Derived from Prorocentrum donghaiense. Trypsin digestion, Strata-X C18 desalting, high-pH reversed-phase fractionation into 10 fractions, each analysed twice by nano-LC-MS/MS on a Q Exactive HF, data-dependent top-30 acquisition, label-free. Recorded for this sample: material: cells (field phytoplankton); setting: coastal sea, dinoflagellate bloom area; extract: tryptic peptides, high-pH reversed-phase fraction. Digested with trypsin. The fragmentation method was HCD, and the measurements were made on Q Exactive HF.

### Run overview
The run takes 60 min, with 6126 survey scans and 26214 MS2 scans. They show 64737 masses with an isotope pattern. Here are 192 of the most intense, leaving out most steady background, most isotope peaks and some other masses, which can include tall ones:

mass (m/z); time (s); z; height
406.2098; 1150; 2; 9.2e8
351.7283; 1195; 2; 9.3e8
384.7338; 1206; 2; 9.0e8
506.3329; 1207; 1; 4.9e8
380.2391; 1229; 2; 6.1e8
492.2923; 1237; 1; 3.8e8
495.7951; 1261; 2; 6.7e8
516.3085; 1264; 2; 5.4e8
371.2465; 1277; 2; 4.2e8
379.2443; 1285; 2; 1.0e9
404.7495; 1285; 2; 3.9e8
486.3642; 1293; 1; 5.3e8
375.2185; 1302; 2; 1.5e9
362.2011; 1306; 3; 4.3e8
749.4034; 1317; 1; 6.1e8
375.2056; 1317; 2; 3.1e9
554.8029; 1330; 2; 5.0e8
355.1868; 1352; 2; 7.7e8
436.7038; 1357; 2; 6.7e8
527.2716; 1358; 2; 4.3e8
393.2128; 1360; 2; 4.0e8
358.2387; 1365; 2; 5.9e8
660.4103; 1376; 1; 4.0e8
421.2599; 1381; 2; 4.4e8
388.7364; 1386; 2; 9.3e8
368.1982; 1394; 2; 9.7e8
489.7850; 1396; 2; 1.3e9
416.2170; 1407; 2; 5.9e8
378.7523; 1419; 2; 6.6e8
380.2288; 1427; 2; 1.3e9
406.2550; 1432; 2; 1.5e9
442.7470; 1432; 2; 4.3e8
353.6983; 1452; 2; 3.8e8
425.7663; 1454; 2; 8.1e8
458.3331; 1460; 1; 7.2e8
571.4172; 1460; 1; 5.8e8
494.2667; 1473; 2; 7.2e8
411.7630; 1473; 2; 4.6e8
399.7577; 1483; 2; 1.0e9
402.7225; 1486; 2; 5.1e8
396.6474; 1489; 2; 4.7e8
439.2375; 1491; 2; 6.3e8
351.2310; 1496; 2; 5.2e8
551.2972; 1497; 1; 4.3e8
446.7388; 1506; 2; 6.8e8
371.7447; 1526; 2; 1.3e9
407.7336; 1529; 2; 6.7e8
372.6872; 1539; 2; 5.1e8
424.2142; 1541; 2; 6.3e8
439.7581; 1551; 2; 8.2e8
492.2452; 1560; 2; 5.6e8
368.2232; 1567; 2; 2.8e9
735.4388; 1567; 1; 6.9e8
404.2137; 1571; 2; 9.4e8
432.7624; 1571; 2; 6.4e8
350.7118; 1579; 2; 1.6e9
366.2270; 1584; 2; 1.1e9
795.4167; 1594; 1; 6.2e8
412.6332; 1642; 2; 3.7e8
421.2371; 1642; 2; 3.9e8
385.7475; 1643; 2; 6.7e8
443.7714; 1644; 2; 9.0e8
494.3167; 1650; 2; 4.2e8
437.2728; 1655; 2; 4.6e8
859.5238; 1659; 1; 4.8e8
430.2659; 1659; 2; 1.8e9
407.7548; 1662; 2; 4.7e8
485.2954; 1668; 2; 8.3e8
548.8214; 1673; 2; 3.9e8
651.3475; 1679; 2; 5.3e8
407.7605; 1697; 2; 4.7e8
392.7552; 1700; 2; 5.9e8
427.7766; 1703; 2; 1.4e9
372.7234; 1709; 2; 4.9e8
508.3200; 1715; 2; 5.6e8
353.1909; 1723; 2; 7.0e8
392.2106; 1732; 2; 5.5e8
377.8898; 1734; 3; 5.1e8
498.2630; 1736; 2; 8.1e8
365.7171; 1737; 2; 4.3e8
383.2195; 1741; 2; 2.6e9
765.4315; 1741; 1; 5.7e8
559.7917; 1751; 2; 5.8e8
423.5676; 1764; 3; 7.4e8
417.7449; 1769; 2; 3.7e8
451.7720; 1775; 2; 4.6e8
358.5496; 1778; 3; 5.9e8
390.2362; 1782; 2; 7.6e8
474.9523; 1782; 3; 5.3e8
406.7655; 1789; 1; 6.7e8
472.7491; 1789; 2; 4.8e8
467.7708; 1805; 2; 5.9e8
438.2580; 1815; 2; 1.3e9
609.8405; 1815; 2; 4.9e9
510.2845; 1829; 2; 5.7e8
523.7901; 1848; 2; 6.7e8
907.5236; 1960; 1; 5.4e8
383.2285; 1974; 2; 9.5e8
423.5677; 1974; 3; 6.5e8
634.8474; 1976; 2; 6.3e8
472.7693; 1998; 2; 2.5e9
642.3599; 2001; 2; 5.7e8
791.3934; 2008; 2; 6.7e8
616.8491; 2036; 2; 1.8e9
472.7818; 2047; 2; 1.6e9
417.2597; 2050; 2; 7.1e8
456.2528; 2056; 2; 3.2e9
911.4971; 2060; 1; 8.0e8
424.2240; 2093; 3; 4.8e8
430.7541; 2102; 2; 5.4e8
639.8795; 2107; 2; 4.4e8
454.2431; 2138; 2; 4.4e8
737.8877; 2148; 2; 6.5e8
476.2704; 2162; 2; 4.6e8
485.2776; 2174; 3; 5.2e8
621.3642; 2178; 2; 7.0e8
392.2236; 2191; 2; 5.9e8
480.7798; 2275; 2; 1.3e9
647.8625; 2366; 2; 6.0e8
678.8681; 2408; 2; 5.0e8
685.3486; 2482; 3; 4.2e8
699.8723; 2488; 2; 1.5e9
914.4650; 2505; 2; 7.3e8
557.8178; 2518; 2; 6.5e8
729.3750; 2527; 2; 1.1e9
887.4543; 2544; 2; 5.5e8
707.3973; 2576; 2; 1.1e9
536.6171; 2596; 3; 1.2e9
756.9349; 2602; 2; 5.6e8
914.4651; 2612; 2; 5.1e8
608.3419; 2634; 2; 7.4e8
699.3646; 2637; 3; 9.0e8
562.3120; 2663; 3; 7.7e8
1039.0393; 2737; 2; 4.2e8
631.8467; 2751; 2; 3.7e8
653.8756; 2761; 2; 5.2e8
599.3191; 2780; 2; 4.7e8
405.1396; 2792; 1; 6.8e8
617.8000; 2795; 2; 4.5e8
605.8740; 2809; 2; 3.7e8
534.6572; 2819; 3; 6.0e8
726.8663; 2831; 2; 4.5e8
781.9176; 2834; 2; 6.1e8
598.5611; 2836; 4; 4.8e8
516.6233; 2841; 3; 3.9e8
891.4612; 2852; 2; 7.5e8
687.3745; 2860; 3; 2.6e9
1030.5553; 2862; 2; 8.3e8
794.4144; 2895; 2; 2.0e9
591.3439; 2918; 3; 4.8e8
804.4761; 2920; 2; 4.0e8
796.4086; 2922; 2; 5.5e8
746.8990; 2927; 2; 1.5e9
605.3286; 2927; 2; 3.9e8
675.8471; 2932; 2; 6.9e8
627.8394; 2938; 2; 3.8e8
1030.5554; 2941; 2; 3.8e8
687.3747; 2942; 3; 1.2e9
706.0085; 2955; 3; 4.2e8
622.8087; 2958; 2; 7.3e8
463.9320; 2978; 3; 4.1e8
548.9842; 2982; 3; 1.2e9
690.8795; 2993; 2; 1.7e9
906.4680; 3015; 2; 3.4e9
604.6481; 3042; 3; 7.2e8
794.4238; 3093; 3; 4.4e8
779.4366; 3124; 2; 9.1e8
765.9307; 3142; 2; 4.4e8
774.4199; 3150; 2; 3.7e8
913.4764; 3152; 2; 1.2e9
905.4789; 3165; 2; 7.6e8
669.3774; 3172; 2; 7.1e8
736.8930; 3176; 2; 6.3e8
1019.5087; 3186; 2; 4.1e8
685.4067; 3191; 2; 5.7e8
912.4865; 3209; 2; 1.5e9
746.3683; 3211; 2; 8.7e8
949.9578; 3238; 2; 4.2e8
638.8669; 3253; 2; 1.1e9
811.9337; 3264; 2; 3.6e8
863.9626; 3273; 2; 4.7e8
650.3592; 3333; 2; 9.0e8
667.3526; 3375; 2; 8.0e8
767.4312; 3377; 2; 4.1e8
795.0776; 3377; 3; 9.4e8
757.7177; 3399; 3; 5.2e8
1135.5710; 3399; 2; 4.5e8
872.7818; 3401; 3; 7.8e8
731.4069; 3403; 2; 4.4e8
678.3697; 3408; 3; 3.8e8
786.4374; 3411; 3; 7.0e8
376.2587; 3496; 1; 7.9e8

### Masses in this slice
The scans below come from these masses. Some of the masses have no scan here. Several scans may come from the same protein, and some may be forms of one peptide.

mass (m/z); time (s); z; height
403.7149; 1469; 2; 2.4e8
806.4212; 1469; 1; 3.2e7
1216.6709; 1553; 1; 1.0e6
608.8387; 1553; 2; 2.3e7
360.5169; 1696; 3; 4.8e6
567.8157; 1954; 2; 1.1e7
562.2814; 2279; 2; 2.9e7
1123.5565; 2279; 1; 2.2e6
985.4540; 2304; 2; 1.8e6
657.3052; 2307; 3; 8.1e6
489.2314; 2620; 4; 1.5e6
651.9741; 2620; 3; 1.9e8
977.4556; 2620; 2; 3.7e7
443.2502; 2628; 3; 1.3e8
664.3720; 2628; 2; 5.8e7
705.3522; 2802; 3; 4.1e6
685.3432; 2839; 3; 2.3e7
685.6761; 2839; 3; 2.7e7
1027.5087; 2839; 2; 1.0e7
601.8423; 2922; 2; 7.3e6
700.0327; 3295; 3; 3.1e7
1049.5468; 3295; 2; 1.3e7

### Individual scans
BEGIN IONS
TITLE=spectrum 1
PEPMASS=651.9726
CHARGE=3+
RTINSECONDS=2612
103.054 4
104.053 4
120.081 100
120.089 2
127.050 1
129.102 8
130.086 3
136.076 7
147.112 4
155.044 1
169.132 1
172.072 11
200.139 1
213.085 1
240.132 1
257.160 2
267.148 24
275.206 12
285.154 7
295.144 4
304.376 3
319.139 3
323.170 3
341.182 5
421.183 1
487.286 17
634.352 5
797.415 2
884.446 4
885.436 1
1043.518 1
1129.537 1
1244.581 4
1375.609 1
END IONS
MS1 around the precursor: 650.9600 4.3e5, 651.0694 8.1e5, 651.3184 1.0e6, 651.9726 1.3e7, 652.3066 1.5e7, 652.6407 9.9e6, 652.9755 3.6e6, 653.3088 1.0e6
Peak assignments: 147.112 y1 +K, 275.206 y2 +K, 487.286 y4 +PD, 634.352 y5 +F, 797.415 y6 +Y, 884.446 y7 +S, 1129.537 y10 +SGT, 1244.581 y11 +D, 1375.609 y12 +M, 295.144 b2 +FF, 129.102 y1-H2O, 130.086 y1-NH3, 267.148 a2, 172.072 int(GN), 213.085 int(PD), 285.154 int(GNL), 319.139 int(FGN), 341.182 int(PDK), 104.053 immonium M, 120.081 immonium F, 136.076 immonium Y
Shortlist:
1. FFGNLMDSGTSYFPDKK (99%)
Protein: phosphoglucomutase (alpha-D-glucose-1,6-bisphosphate-dependent) (PCOR1329_LOCUS81938, A0ABN9Y2K1, Prorocentrum cordatum)

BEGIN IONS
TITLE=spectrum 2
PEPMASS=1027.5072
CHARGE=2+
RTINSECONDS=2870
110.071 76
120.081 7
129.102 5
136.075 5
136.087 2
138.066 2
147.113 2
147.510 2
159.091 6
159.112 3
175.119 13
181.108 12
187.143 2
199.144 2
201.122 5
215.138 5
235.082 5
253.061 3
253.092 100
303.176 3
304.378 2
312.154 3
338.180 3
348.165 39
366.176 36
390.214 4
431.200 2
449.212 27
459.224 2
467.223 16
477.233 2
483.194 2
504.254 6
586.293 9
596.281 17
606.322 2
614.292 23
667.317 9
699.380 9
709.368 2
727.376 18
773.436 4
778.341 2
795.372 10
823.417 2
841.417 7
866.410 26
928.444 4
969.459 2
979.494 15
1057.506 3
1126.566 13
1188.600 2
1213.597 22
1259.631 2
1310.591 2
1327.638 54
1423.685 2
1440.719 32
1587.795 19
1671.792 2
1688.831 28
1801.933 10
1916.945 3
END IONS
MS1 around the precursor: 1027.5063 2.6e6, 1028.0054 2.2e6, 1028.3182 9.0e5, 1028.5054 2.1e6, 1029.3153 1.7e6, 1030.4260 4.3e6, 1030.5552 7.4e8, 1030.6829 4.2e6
Peak assignments: 175.119 y1 +R, 303.176 y3 +GA, 390.214 y4 +S, 504.254 y5 +N, 667.317 y6 +Y, 795.372 y7 +Q, 866.410 y8 +A, 979.494 y9 +I, 1126.566 y10 +F, 1213.597 y11 +S, 1327.638 y12 +N, 1440.719 y13 +I, 1587.795 y14 +F, 1688.831 y15 +T, 1801.933 y16 +I, 1916.945 y17 +D, 253.092 b2 +HD, 366.176 b3 +I, 467.223 b4 +T, 614.292 b5 +F, 727.376 b6 +I, 841.417 b7 +N, 928.444 b8 +S, 1188.600 b10 +FI, 1259.631 b11 +A, 778.341 y7-NH3, 1423.685 y13-NH3, 1671.792 y15-NH3, 235.082 b2-H2O, 348.165 b3-H2O, 449.212 b4-H2O, 596.281 b5-H2O, 709.368 b6-H2O, 823.417 b7-H2O, 1057.506 b9-H2O, 586.293 b10-NH3^2, 338.180 a3, 699.380 a6, 187.143 int(IT-CO), 215.138 int(IT), 477.233 int(DITF), 110.071 immonium H, 120.081 immonium F, 136.075 immonium Y
Shortlist:
1. HDITFINSFIAQYNSGAR (99%)
Protein: Uncharacterized protein (PCOR1329_LOCUS9678, A0ABN9QBW7, Prorocentrum cordatum)

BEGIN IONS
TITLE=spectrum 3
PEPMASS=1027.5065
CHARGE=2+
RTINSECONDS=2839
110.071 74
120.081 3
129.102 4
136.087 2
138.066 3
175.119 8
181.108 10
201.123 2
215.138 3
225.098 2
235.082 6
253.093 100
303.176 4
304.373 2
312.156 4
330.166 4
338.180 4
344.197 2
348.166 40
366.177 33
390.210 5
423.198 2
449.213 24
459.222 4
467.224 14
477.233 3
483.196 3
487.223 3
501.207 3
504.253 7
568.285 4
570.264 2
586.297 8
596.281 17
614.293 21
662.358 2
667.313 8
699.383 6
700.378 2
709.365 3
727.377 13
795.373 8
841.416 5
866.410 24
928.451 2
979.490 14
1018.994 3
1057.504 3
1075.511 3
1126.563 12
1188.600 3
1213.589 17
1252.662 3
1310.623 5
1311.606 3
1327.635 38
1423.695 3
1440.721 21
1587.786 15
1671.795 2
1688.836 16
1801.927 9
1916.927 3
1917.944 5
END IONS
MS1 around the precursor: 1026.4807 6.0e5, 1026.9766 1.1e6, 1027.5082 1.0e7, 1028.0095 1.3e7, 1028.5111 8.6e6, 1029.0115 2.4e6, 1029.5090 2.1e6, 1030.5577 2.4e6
Same precursor as scan 2. Recurring here: scan 2's y9, y10, y11, y12, y13, y14, y15 and y16.
Peak assignments: 175.119 y1 +R, 303.176 y3 +GA, 390.210 y4 +S, 504.253 y5 +N, 667.313 y6 +Y, 795.373 y7 +Q, 866.410 y8 +A, 979.490 y9 +I, 1126.563 y10 +F, 1213.589 y11 +S, 1327.635 y12 +N, 1440.721 y13 +I, 1587.786 y14 +F, 1688.836 y15 +T, 1801.927 y16 +I, 253.093 b2 +HD, 366.177 b3 +I, 467.224 b4 +T, 614.293 b5 +F, 727.377 b6 +I, 841.416 b7 +N, 928.451 b8 +S, 1075.511 b9 +F, 1188.600 b10 +I, 487.223 y5-NH3, 1423.695 y13-NH3, 1671.795 y15-NH3, 235.082 b2-H2O, 348.166 b3-H2O, 449.213 b4-H2O, 596.281 b5-H2O, 709.365 b6-H2O, 1057.504 b9-H2O, 586.297 b10-NH3^2, 225.098 a2, 338.180 a3, 699.383 a6, 1018.994 parent-NH3^2, 215.138 int(IT), 312.156 int(DIT-H2O), 330.166 int(DIT), 477.233 int(DITF), 110.071 immonium H, 120.081 immonium F
Shortlist:
1. HDITFINSFIAQYNSGAR (99%)
Protein: Uncharacterized protein (PCOR1329_LOCUS9678, A0ABN9QBW7, Prorocentrum cordatum)

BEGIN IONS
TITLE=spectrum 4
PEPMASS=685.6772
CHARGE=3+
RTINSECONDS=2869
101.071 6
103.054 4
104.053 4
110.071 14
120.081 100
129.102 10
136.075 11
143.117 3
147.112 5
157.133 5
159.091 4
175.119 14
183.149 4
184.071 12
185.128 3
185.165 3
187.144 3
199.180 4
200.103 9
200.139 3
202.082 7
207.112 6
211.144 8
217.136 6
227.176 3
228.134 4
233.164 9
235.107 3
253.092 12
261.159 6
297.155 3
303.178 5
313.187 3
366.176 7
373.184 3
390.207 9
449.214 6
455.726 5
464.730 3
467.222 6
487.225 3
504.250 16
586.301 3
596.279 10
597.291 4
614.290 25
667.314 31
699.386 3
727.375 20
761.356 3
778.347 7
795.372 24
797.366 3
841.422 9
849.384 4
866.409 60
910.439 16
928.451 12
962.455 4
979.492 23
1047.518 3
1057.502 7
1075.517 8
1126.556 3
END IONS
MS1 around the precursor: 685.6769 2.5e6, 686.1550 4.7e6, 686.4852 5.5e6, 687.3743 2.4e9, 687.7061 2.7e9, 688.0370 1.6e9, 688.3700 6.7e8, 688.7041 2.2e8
Peak assignments: 175.119 y1 +R, 303.178 y3 +GA, 390.207 y4 +S, 504.250 y5 +N, 667.314 y6 +Y, 795.372 y7 +Q, 866.409 y8 +A, 979.492 y9 +I, 1126.556 y10 +F, 253.092 b2 +HD, 366.176 b3 +I, 467.222 b4 +T, 614.290 b5 +F, 727.375 b6 +I, 841.422 b7 +N, 928.451 b8 +S, 464.730 b8^2, 1075.517 b9 +F, 373.184 y4-NH3, 487.225 y5-NH3, 778.347 y7-NH3, 849.384 y8-NH3, 962.455 y9-NH3, 449.214 b4-H2O, 596.279 b5-H2O, 910.439 b8-H2O, 455.726 b8-H2O^2, 1057.502 b9-H2O, 1047.518 a9, 157.133 int(IA-CO), 184.071 int(NS-H2O), 185.128 int(IA), 200.103 int(AQ), 200.139 int(IN-CO), 202.082 int(NS), 207.112 int(SF-CO), 228.134 int(IN), 233.164 int(FI-CO), 235.107 int(SF), 261.159 int(FI), 313.187 int(IAQ), 101.071 immonium Q, 110.071 immonium H, 120.081 immonium F, 136.075 immonium Y
Shortlist:
1. HDITFINSFIAQYNSGAR selected as M+1 (99%)
Protein: Uncharacterized protein (PCOR1329_LOCUS9678, A0ABN9QBW7, Prorocentrum cordatum)

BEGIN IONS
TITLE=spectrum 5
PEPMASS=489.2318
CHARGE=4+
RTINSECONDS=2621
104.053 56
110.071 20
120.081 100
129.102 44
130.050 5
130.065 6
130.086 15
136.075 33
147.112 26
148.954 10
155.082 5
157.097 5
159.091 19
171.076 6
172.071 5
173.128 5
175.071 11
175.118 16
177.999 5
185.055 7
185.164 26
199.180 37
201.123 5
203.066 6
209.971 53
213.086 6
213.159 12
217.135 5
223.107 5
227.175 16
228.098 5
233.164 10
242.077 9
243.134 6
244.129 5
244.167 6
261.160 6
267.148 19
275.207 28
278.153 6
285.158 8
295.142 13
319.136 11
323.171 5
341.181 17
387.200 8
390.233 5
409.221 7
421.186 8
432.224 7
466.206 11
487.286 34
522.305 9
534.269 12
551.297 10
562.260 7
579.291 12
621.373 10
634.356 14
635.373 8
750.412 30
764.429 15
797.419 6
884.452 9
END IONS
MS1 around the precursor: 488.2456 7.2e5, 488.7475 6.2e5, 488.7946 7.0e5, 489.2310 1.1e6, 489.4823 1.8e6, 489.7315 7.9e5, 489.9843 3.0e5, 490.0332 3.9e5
Same neutral mass as scan 1, at another charge and at about the same time. Shared peaks include that scan's b2, y1, y2, y4, y5, y6 and y7.
Peak assignments: 147.112 y1 +K, 275.207 y2 +K, 390.233 y3 +D, 487.286 y4 +P, 634.356 y5 +F, 797.419 y6 +Y, 884.452 y7 +S, 295.142 b2 +FF, 466.206 b4 +GN, 579.291 b5 +L, 129.102 y1-H2O, 130.086 y1-NH3, 562.260 b5-NH3, 267.148 a2, 551.297 a5, 172.071 int(GN), 175.071 int(DS-CO), 185.055 int(DS-H2O), 203.066 int(DS), 213.086 int(PD), 244.129 int(DK), 285.158 int(GNL), 341.181 int(PDK), 432.224 int(FGNL), 104.053 immonium M, 120.081 immonium F, 136.075 immonium Y
Shortlist:
1. FFGNLMDSGTSYFPDKK (99%)
Protein: phosphoglucomutase (alpha-D-glucose-1,6-bisphosphate-dependent) (PCOR1329_LOCUS81938, A0ABN9Y2K1, Prorocentrum cordatum)

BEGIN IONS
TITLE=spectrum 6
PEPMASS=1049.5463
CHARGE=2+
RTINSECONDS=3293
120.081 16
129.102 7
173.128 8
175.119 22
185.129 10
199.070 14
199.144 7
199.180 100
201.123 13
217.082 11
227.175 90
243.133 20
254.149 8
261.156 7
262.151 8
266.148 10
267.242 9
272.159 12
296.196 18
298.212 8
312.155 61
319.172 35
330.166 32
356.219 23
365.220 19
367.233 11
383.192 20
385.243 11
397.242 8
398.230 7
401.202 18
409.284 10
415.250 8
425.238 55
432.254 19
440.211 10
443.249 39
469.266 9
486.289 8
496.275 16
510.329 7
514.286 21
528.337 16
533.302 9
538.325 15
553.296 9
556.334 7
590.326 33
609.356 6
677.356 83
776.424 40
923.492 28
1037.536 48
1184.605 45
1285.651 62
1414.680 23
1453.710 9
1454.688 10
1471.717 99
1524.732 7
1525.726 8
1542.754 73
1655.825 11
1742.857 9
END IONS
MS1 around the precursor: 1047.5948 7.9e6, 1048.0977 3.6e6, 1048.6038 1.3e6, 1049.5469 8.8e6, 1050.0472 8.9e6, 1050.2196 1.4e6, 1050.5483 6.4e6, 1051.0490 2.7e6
Peak assignments: 175.119 y1 +R, 262.151 y2 +S, 319.172 y3 +G, 432.254 y4 +L, 533.302 y5 +T, 590.326 y6 +G, 677.356 y7 +S, 776.424 y8 +V, 923.492 y9 +F, 1037.536 y10 +N, 1184.605 y11 +F, 1285.651 y12 +T, 1414.680 y13 +E, 1471.717 y14 +G, 1542.754 y15 +A, 1655.825 y16 +L, 1742.857 y17 +S, 227.175 b2 +LI, 356.219 b3 +E, 443.249 b4 +S, 556.334 b5 +L, 1453.710 y14-H2O, 1454.688 y14-NH3, 1524.732 y15-H2O, 1525.726 y15-NH3, 425.238 b4-H2O, 538.325 b5-H2O, 609.356 b6-H2O, 199.180 a2, 528.337 a5, 173.128 int(SL-CO), 185.129 int(LA), 199.070 int(ES-H2O), 201.123 int(SL), 217.082 int(ES), 243.133 int(IE), 254.149 int(SLA-H2O), 272.159 int(SLA), 312.155 int(IES-H2O), 330.166 int(IES), 401.202 int(ESLA), 120.081 immonium F
Shortlist:
1. LIESLAGETFNFVSGTLGSR (99%)
Protein: Dynamin-type G domain-containing protein (PCOR1329_LOCUS71379, A0ABN9X1G9, Prorocentrum cordatum)

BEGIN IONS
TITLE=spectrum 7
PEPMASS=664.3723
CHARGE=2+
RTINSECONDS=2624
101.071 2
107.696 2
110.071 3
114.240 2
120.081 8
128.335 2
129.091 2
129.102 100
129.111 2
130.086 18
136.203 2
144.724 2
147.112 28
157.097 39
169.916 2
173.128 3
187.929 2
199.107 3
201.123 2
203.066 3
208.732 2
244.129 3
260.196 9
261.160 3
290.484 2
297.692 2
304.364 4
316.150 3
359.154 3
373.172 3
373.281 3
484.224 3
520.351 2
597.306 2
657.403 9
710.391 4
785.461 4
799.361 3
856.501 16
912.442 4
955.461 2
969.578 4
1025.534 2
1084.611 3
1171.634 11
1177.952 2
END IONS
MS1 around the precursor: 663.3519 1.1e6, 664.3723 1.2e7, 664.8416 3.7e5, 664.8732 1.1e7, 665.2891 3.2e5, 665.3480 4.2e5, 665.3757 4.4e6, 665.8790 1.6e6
Peak assignments: 147.112 y1 +K, 260.196 y2 +L, 373.281 y3 +L, 520.351 y4 +F, 657.403 y5 +H, 785.461 y6 +Q, 856.501 y7 +A, 969.578 y8 +L, 1084.611 y9 +D, 1171.634 y10 +S, 157.097 b2 +GV, 244.129 b3 +S, 359.154 b4 +D, 955.461 b9, 130.086 y1-NH3, 129.102 a2, 203.066 int(SD), 261.160 int(FL), 316.150 int(SDL), 101.071 immonium Q, 110.071 immonium H, 120.081 immonium F
Shortlist:
1. GVSDLAQHFLLK (99%)
Protein: T-complex protein 1 subunit gamma (PCOR1329_LOCUS36525, A0ABN9T8B0, Prorocentrum cordatum)

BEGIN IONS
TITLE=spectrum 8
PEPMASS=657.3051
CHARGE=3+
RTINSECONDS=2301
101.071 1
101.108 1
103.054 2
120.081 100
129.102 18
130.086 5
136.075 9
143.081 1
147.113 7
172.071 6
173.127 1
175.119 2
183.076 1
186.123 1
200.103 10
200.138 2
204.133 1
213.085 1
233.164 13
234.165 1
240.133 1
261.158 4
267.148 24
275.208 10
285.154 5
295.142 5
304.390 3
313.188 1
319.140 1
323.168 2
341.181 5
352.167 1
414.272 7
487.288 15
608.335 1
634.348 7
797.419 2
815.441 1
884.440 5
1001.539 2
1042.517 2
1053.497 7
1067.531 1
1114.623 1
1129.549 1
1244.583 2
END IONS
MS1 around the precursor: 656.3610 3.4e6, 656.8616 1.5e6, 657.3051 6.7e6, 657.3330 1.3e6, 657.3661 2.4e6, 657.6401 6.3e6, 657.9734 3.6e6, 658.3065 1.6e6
Relative to scan 5, this peptide measures about 16.00 Da heavier. The peaks in common include scan 5's b2, y1, y2, y4, y5, y6 and y7.
Peak assignments: 147.113 y1 +K, 275.208 y2 +K, 487.288 y4 +PD, 634.348 y5 +F, 797.419 y6 +Y, 884.440 y7 +S, 1042.517 y9 +GT, 1129.549 y10 +S, 1244.583 y11 +D, 295.142 b2 +FF, 352.167 b3 +G, 129.102 y1-H2O, 130.086 y1-NH3, 267.148 a2, 172.071 int(GN), 213.085 int(PD), 285.154 int(GNL), 319.140 int(FGN), 341.181 int(PDK), 101.108 immonium K, 120.081 immonium F, 136.075 immonium Y
Shortlist:
1. FFGNLM(+15.99)DSGTSYFPDKK (99%)
Protein: phosphoglucomutase (alpha-D-glucose-1,6-bisphosphate-dependent) (PCOR1329_LOCUS81938, A0ABN9Y2K1, Prorocentrum cordatum)

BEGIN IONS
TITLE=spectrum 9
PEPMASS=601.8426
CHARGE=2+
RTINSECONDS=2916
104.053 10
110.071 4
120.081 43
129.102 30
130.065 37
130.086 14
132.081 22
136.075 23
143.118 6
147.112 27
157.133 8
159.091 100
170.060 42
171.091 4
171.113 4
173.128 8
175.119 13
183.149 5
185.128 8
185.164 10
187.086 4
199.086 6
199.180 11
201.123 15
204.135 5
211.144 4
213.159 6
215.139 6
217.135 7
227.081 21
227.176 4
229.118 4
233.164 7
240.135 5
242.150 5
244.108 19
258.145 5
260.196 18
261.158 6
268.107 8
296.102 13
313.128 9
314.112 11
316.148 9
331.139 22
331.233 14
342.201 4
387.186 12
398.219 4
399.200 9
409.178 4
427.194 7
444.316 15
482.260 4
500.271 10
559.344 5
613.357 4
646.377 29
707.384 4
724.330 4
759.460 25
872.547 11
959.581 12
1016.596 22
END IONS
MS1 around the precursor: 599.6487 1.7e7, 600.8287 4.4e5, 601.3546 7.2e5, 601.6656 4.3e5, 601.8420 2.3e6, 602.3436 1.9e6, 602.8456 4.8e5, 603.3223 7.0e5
Peak assignments: 147.112 y1 +K, 260.196 y2 +L, 331.233 y3 +A, 444.316 y4 +L, 559.344 y5 +D, 646.377 y6 +S, 759.460 y7 +I, 872.547 y8 +L, 959.581 y9 +S, 1016.596 y10 +G, 244.108 b2 +WG, 331.139 b3 +S, 129.102 y1-H2O, 130.086 y1-NH3, 313.128 b3-H2O, 157.133 int(LA-CO), 173.128 int(SL-CO), 185.128 int(LA), 199.180 int(LI-CO), 201.123 int(SL), 227.176 int(LI), 229.118 int(DL), 240.135 int(GSL-H2O), 258.145 int(GSL), 316.148 int(ISD), 387.186 int(SDLA), 159.091 immonium W
Shortlist:
1. WGSLISDLALK (99%)
Protein: T-complex protein 1 subunit gamma (PCOR1329_LOCUS36525, A0ABN9T8B0, Prorocentrum cordatum)

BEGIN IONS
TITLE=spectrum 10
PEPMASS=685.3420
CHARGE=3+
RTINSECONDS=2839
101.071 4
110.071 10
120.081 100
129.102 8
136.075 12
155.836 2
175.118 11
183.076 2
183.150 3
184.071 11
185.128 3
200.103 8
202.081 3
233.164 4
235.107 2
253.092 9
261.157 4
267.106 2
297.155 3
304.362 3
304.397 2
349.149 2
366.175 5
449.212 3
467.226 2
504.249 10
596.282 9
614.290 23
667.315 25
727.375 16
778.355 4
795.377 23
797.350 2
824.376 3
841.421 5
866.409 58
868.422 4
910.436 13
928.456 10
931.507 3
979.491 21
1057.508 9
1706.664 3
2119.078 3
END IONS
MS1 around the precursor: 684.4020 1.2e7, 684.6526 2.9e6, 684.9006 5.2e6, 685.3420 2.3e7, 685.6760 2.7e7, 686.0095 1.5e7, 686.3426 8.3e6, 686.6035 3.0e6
The same neutral mass as scan 2, in a different charge state. Recurring here: that scan's b7, b8, y1, y5, y6, y7, y8 and y9.
Peak assignments: 175.118 y1 +R, 504.249 y5, 667.315 y6 +Y, 795.377 y7 +Q, 866.409 y8 +A, 979.491 y9 +I, 253.092 b2 +HD, 366.175 b3 +I, 467.226 b4 +T, 614.290 b5 +F, 727.375 b6 +I, 841.421 b7 +N, 928.456 b8 +S, 778.355 y7-NH3, 449.212 b4-H2O, 596.282 b5-H2O, 910.436 b8-H2O, 1057.508 b9-H2O, 184.071 int(NS-H2O), 185.128 int(IA), 200.103 int(AQ), 202.081 int(NS), 233.164 int(FI-CO), 235.107 int(SF), 261.157 int(FI), 349.149 int(NSF), 101.071 immonium Q, 110.071 immonium H, 120.081 immonium F, 136.075 immonium Y
Shortlist:
1. HDITFINSFIAQYNSGAR (99%)
Protein: Uncharacterized protein (PCOR1329_LOCUS9678, A0ABN9QBW7, Prorocentrum cordatum)

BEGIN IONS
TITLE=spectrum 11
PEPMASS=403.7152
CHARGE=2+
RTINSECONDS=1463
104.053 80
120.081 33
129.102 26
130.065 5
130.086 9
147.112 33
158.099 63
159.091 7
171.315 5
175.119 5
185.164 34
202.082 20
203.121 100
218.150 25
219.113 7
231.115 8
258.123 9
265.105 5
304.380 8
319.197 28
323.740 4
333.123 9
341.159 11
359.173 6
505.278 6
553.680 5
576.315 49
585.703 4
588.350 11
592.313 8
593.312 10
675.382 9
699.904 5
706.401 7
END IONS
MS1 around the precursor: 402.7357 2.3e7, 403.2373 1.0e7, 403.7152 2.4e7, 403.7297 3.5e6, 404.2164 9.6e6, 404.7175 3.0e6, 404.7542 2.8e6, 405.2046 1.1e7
Peak assignments: 147.112 y1 +K, 218.150 y2 +A, 319.197 y3 +T, 505.278 y4 +W, 576.315 y5 +A, 675.382 y6 +V, 231.115 b2 +MV, 129.102 y1-H2O, 130.086 y1-NH3, 203.121 a2, 258.123 int(AW), 341.159 int(AWT-H2O), 359.173 int(AWT), 104.053 immonium M, 159.091 immonium W
Shortlist:
1. MVAWTAK (99%)
Protein: phosphoglucomutase (alpha-D-glucose-1,6-bisphosphate-dependent) (PCOR1329_LOCUS81938, A0ABN9Y2K1, Prorocentrum cordatum)

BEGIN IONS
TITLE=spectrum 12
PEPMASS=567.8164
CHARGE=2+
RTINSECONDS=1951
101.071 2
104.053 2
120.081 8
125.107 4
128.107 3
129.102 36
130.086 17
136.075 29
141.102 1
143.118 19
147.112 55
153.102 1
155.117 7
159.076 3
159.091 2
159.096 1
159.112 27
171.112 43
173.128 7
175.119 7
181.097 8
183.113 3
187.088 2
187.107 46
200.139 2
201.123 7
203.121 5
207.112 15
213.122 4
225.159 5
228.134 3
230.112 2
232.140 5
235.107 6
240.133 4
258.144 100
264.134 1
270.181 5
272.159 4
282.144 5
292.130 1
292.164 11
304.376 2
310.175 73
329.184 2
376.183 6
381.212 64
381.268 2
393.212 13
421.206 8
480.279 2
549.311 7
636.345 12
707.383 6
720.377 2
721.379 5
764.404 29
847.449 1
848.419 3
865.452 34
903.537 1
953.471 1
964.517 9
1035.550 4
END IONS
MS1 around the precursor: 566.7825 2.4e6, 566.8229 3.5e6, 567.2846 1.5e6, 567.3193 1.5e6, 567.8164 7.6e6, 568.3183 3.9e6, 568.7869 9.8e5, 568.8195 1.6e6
Peak assignments: 175.119 y1 +R, 232.140 y2 +G, 549.311 y5 +GFL, 636.345 y6 +S, 707.383 y7 +A, 764.404 y8 +G, 865.452 y9 +T, 964.517 y10 +V, 1035.550 y11 +A, 171.112 b2 +VA, 270.181 b3 +V, 848.419 y9-NH3, 153.102 b2-H2O, 143.118 a2, 230.112 int(TGA), 240.133 int(VTG-H2O), 258.144 int(VTG), 272.159 int(AVT), 292.130 int(SGF), 329.184 int(AVTG), 120.081 immonium F
Shortlist:
1. VAVTGASGFLGR (99%)
Protein: NAD-dependent epimerase/dehydratase domain-containing protein (PCOR1329_LOCUS78143, A0ABN9XS42, Prorocentrum cordatum)

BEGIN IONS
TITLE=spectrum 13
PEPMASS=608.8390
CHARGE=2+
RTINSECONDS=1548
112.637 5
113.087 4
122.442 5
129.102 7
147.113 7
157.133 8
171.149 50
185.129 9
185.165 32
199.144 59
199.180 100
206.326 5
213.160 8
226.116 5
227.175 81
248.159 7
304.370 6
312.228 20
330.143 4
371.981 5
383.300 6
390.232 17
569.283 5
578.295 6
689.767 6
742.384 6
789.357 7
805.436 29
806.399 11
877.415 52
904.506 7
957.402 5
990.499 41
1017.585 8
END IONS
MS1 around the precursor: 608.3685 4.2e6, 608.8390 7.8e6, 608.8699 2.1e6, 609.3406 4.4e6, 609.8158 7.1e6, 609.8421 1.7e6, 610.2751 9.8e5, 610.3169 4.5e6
Peak assignments: 147.113 y1 +K, 248.159 y2 +T, 390.232 y4 +AA, 578.295 y6 +GM, 877.415 y9 +ANN, 990.499 y10 +I, 227.175 b2 +IL, 129.102 y1-H2O, 789.357 y8-NH3, 199.180 a2, 157.133 int(IA-CO), 185.129 int(IA)
Shortlist:
1. ILIANNGMAATK (99%)
Protein: Acetyl-CoA carboxylase (PCOR1329_LOCUS80210, A0ABN9XVH8, Prorocentrum cordatum)

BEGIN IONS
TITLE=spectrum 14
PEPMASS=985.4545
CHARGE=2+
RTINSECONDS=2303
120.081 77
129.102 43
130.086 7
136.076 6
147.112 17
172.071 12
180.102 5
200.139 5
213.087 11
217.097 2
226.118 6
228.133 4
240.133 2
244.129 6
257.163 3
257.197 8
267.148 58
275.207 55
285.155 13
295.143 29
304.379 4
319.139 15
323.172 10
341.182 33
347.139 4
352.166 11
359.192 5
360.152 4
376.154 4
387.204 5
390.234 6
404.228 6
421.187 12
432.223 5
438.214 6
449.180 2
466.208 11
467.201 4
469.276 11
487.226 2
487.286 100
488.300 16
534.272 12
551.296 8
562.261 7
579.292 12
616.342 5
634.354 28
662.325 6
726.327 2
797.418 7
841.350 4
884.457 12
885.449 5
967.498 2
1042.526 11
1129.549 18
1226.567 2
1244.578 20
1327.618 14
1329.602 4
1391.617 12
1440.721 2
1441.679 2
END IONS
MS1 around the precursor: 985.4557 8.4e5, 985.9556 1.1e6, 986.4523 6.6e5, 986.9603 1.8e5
The same neutral mass as scan 8, at another charge and at about the same time. Shared peaks include scan 8's y2, y4, y5, y6, y7, y9, y10 and y11.
Peak assignments: 147.112 y1 +K, 275.207 y2 +K, 390.234 y3 +D, 487.286 y4 +P, 634.354 y5 +F, 797.418 y6 +Y, 884.457 y7 +S, 1042.526 y9 +GT, 1129.549 y10 +S, 1244.578 y11 +D, 1391.617 y12 +M(+15.99), 295.143 b2 +FF, 352.166 b3 +G, 466.208 b4 +N, 579.292 b5 +L, 726.327 b6 +M(+15.99), 841.350 b7 +D, 129.102 y1-H2O, 130.086 y1-NH3, 257.197 y2-H2O, 469.276 y4-H2O, 616.342 y5-H2O, 1226.567 y11-H2O, 1327.618 y12-CH4SO, 449.180 b4-NH3, 562.261 b5-NH3, 662.325 b6-CH4SO, 267.148 a2, 438.214 a4, 551.296 a5, 172.071 int(GN), 200.139 int(NL-CO), 213.087 int(PD), 228.133 int(NL), 244.129 int(DK), 285.155 int(GNL), 319.139 int(FGN), 341.182 int(PDK), 360.152 int(FPD), 376.154 int(LM(+15.99)D), 432.223 int(FGNL), 120.081 immonium F, 136.076 immonium Y
Shortlist:
1. FFGNLM(+15.99)DSGTSYFPDKK (99%)
Protein: phosphoglucomutase (alpha-D-glucose-1,6-bisphosphate-dependent) (PCOR1329_LOCUS81938, A0ABN9Y2K1, Prorocentrum cordatum)

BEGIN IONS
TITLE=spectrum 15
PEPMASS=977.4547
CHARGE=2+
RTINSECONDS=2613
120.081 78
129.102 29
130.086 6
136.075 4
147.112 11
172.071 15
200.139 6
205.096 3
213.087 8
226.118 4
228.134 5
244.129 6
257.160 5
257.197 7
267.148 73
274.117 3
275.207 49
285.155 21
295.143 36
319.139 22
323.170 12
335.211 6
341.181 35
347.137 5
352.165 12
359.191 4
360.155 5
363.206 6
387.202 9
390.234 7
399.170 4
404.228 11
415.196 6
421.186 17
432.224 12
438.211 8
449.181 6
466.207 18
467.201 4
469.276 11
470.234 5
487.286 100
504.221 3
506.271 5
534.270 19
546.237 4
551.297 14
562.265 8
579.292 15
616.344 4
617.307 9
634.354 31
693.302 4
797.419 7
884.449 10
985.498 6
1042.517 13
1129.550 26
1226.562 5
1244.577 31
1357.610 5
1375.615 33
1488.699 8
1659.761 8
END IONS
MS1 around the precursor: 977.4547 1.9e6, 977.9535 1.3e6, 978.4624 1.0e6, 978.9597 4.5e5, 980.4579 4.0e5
Same neutral mass as scan 1, in a different charge state and at about the same time. Recurring here: scan 1's y2, y4, y5, y6, y7, y10, y11 and y12.
Peak assignments: 147.112 y1 +K, 275.207 y2 +K, 390.234 y3 +D, 487.286 y4 +P, 634.354 y5 +F, 797.419 y6 +Y, 884.449 y7 +S, 985.498 y8 +T, 1042.517 y9 +G, 1129.550 y10 +S, 1244.577 y11 +D, 1375.615 y12 +M, 1488.699 y13 +L, 1659.761 y15 +GN, 295.143 b2 +FF, 352.165 b3 +G, 466.207 b4 +N, 579.292 b5 +L, 129.102 y1-H2O, 130.086 y1-NH3, 257.197 y2-H2O, 469.276 y4-H2O, 616.344 y5-H2O, 1226.562 y11-H2O, 1357.610 y12-H2O, 449.181 b4-NH3, 562.265 b5-NH3, 693.302 b6-NH3, 267.148 a2, 438.211 a4, 551.297 a5, 172.071 int(GN), 200.139 int(NL-CO), 205.096 int(FG), 213.087 int(PD), 228.134 int(NL), 244.129 int(DK), 285.155 int(GNL), 319.139 int(FGN), 341.181 int(PDK), 360.155 int(LMD), 432.224 int(FGNL), 120.081 immonium F, 136.075 immonium Y
Shortlist:
1. FFGNLMDSGTSYFPDKK (99%)
Protein: phosphoglucomutase (alpha-D-glucose-1,6-bisphosphate-dependent) (PCOR1329_LOCUS81938, A0ABN9Y2K1, Prorocentrum cordatum)

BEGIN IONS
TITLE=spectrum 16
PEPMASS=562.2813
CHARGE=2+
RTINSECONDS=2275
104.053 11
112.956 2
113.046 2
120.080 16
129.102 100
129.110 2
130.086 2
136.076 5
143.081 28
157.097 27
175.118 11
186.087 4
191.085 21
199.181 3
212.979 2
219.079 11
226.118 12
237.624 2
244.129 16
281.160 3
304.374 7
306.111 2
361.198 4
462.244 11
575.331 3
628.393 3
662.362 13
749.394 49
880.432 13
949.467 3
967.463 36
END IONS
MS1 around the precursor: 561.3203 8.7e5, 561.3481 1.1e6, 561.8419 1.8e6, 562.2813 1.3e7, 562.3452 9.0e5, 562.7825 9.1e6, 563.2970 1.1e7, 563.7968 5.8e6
Peak assignments: 175.118 y1 +R, 361.198 y2 +W, 462.244 y3 +T, 575.331 y4 +L, 662.362 y5 +S, 749.394 y6 +S, 880.432 y7 +M, 967.463 y8 +S, 157.097 b2 +GV, 244.129 b3 +S, 226.118 b3-H2O, 129.102 a2, 191.085 int(SM-CO), 219.079 int(SM), 306.111 int(SMS), 104.053 immonium M
Shortlist:
1. GVSMSSLTWR (99%)
Protein: Dynamin-type G domain-containing protein (PCOR1329_LOCUS71379, A0ABN9X1G9, Prorocentrum cordatum)

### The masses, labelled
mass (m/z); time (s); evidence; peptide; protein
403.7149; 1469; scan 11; MVAWTAK; phosphoglucomutase (alpha-D-glucose-1,6-bisphosphate-dependent) (A0ABN9Y2K1)
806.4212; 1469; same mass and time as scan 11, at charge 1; MVAWTAK; phosphoglucomutase (alpha-D-glucose-1,6-bisphosphate-dependent) (A0ABN9Y2K1)
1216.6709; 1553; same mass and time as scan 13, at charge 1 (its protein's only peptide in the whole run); ILIANNGMAATK; Acetyl-CoA carboxylase (A0ABN9XVH8) (rests on one peptide)
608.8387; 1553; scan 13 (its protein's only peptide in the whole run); ILIANNGMAATK; Acetyl-CoA carboxylase (A0ABN9XVH8) (rests on one peptide)
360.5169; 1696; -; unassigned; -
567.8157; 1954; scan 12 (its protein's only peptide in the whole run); VAVTGASGFLGR; NAD-dependent epimerase/dehydratase domain-containing protein (A0ABN9XS42) (rests on one peptide)
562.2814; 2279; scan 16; GVSMSSLTWR; Dynamin-type G domain-containing protein (A0ABN9X1G9)
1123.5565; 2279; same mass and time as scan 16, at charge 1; GVSMSSLTWR; Dynamin-type G domain-containing protein (A0ABN9X1G9)
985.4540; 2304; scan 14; FFGNLM(+15.99)DSGTSYFPDKK; phosphoglucomutase (alpha-D-glucose-1,6-bisphosphate-dependent) (A0ABN9Y2K1)
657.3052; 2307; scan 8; FFGNLM(+15.99)DSGTSYFPDKK; phosphoglucomutase (alpha-D-glucose-1,6-bisphosphate-dependent) (A0ABN9Y2K1)
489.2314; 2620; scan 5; FFGNLMDSGTSYFPDKK; phosphoglucomutase (alpha-D-glucose-1,6-bisphosphate-dependent) (A0ABN9Y2K1)
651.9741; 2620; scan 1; FFGNLMDSGTSYFPDKK; phosphoglucomutase (alpha-D-glucose-1,6-bisphosphate-dependent) (A0ABN9Y2K1)
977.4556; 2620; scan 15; FFGNLMDSGTSYFPDKK; phosphoglucomutase (alpha-D-glucose-1,6-bisphosphate-dependent) (A0ABN9Y2K1)
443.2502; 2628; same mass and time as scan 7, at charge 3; GVSDLAQHFLLK; T-complex protein 1 subunit gamma (A0ABN9T8B0)
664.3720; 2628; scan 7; GVSDLAQHFLLK; T-complex protein 1 subunit gamma (A0ABN9T8B0)
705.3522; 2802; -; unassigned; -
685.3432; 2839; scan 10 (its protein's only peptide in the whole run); HDITFINSFIAQYNSGAR; Uncharacterized protein (A0ABN9QBW7) (rests on one peptide)
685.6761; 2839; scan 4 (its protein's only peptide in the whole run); HDITFINSFIAQYNSGAR selected as M+1; Uncharacterized protein (A0ABN9QBW7) (rests on one peptide)
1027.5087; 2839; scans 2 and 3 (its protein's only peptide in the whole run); HDITFINSFIAQYNSGAR; Uncharacterized protein (A0ABN9QBW7) (rests on one peptide)
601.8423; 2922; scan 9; WGSLISDLALK; T-complex protein 1 subunit gamma (A0ABN9T8B0)
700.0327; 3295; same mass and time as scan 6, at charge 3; LIESLAGETFNFVSGTLGSR; Dynamin-type G domain-containing protein (A0ABN9X1G9)
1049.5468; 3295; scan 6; LIESLAGETFNFVSGTLGSR; Dynamin-type G domain-containing protein (A0ABN9X1G9)

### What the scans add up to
- Scans 1, 5, 8, 11, 14 and 15: 2 peptides of phosphoglucomutase (alpha-D-glucose-1,6-bisphosphate-dependent) (PCOR1329_LOCUS81938, A0ABN9Y2K1, Prorocentrum cordatum). These scans cover residues 158-164 and 381-397 of its 542 residues.
- Scans 6 and 16: 2 peptides of Dynamin-type G domain-containing protein (PCOR1329_LOCUS71379, A0ABN9X1G9, Prorocentrum cordatum). These scans cover residues 27-46 and 434-443 of its 700 residues.
- Scans 7 and 9: 2 peptides of T-complex protein 1 subunit gamma (PCOR1329_LOCUS36525, A0ABN9T8B0, Prorocentrum cordatum). These scans cover residues 42-52 and 170-181 of its 429 residues.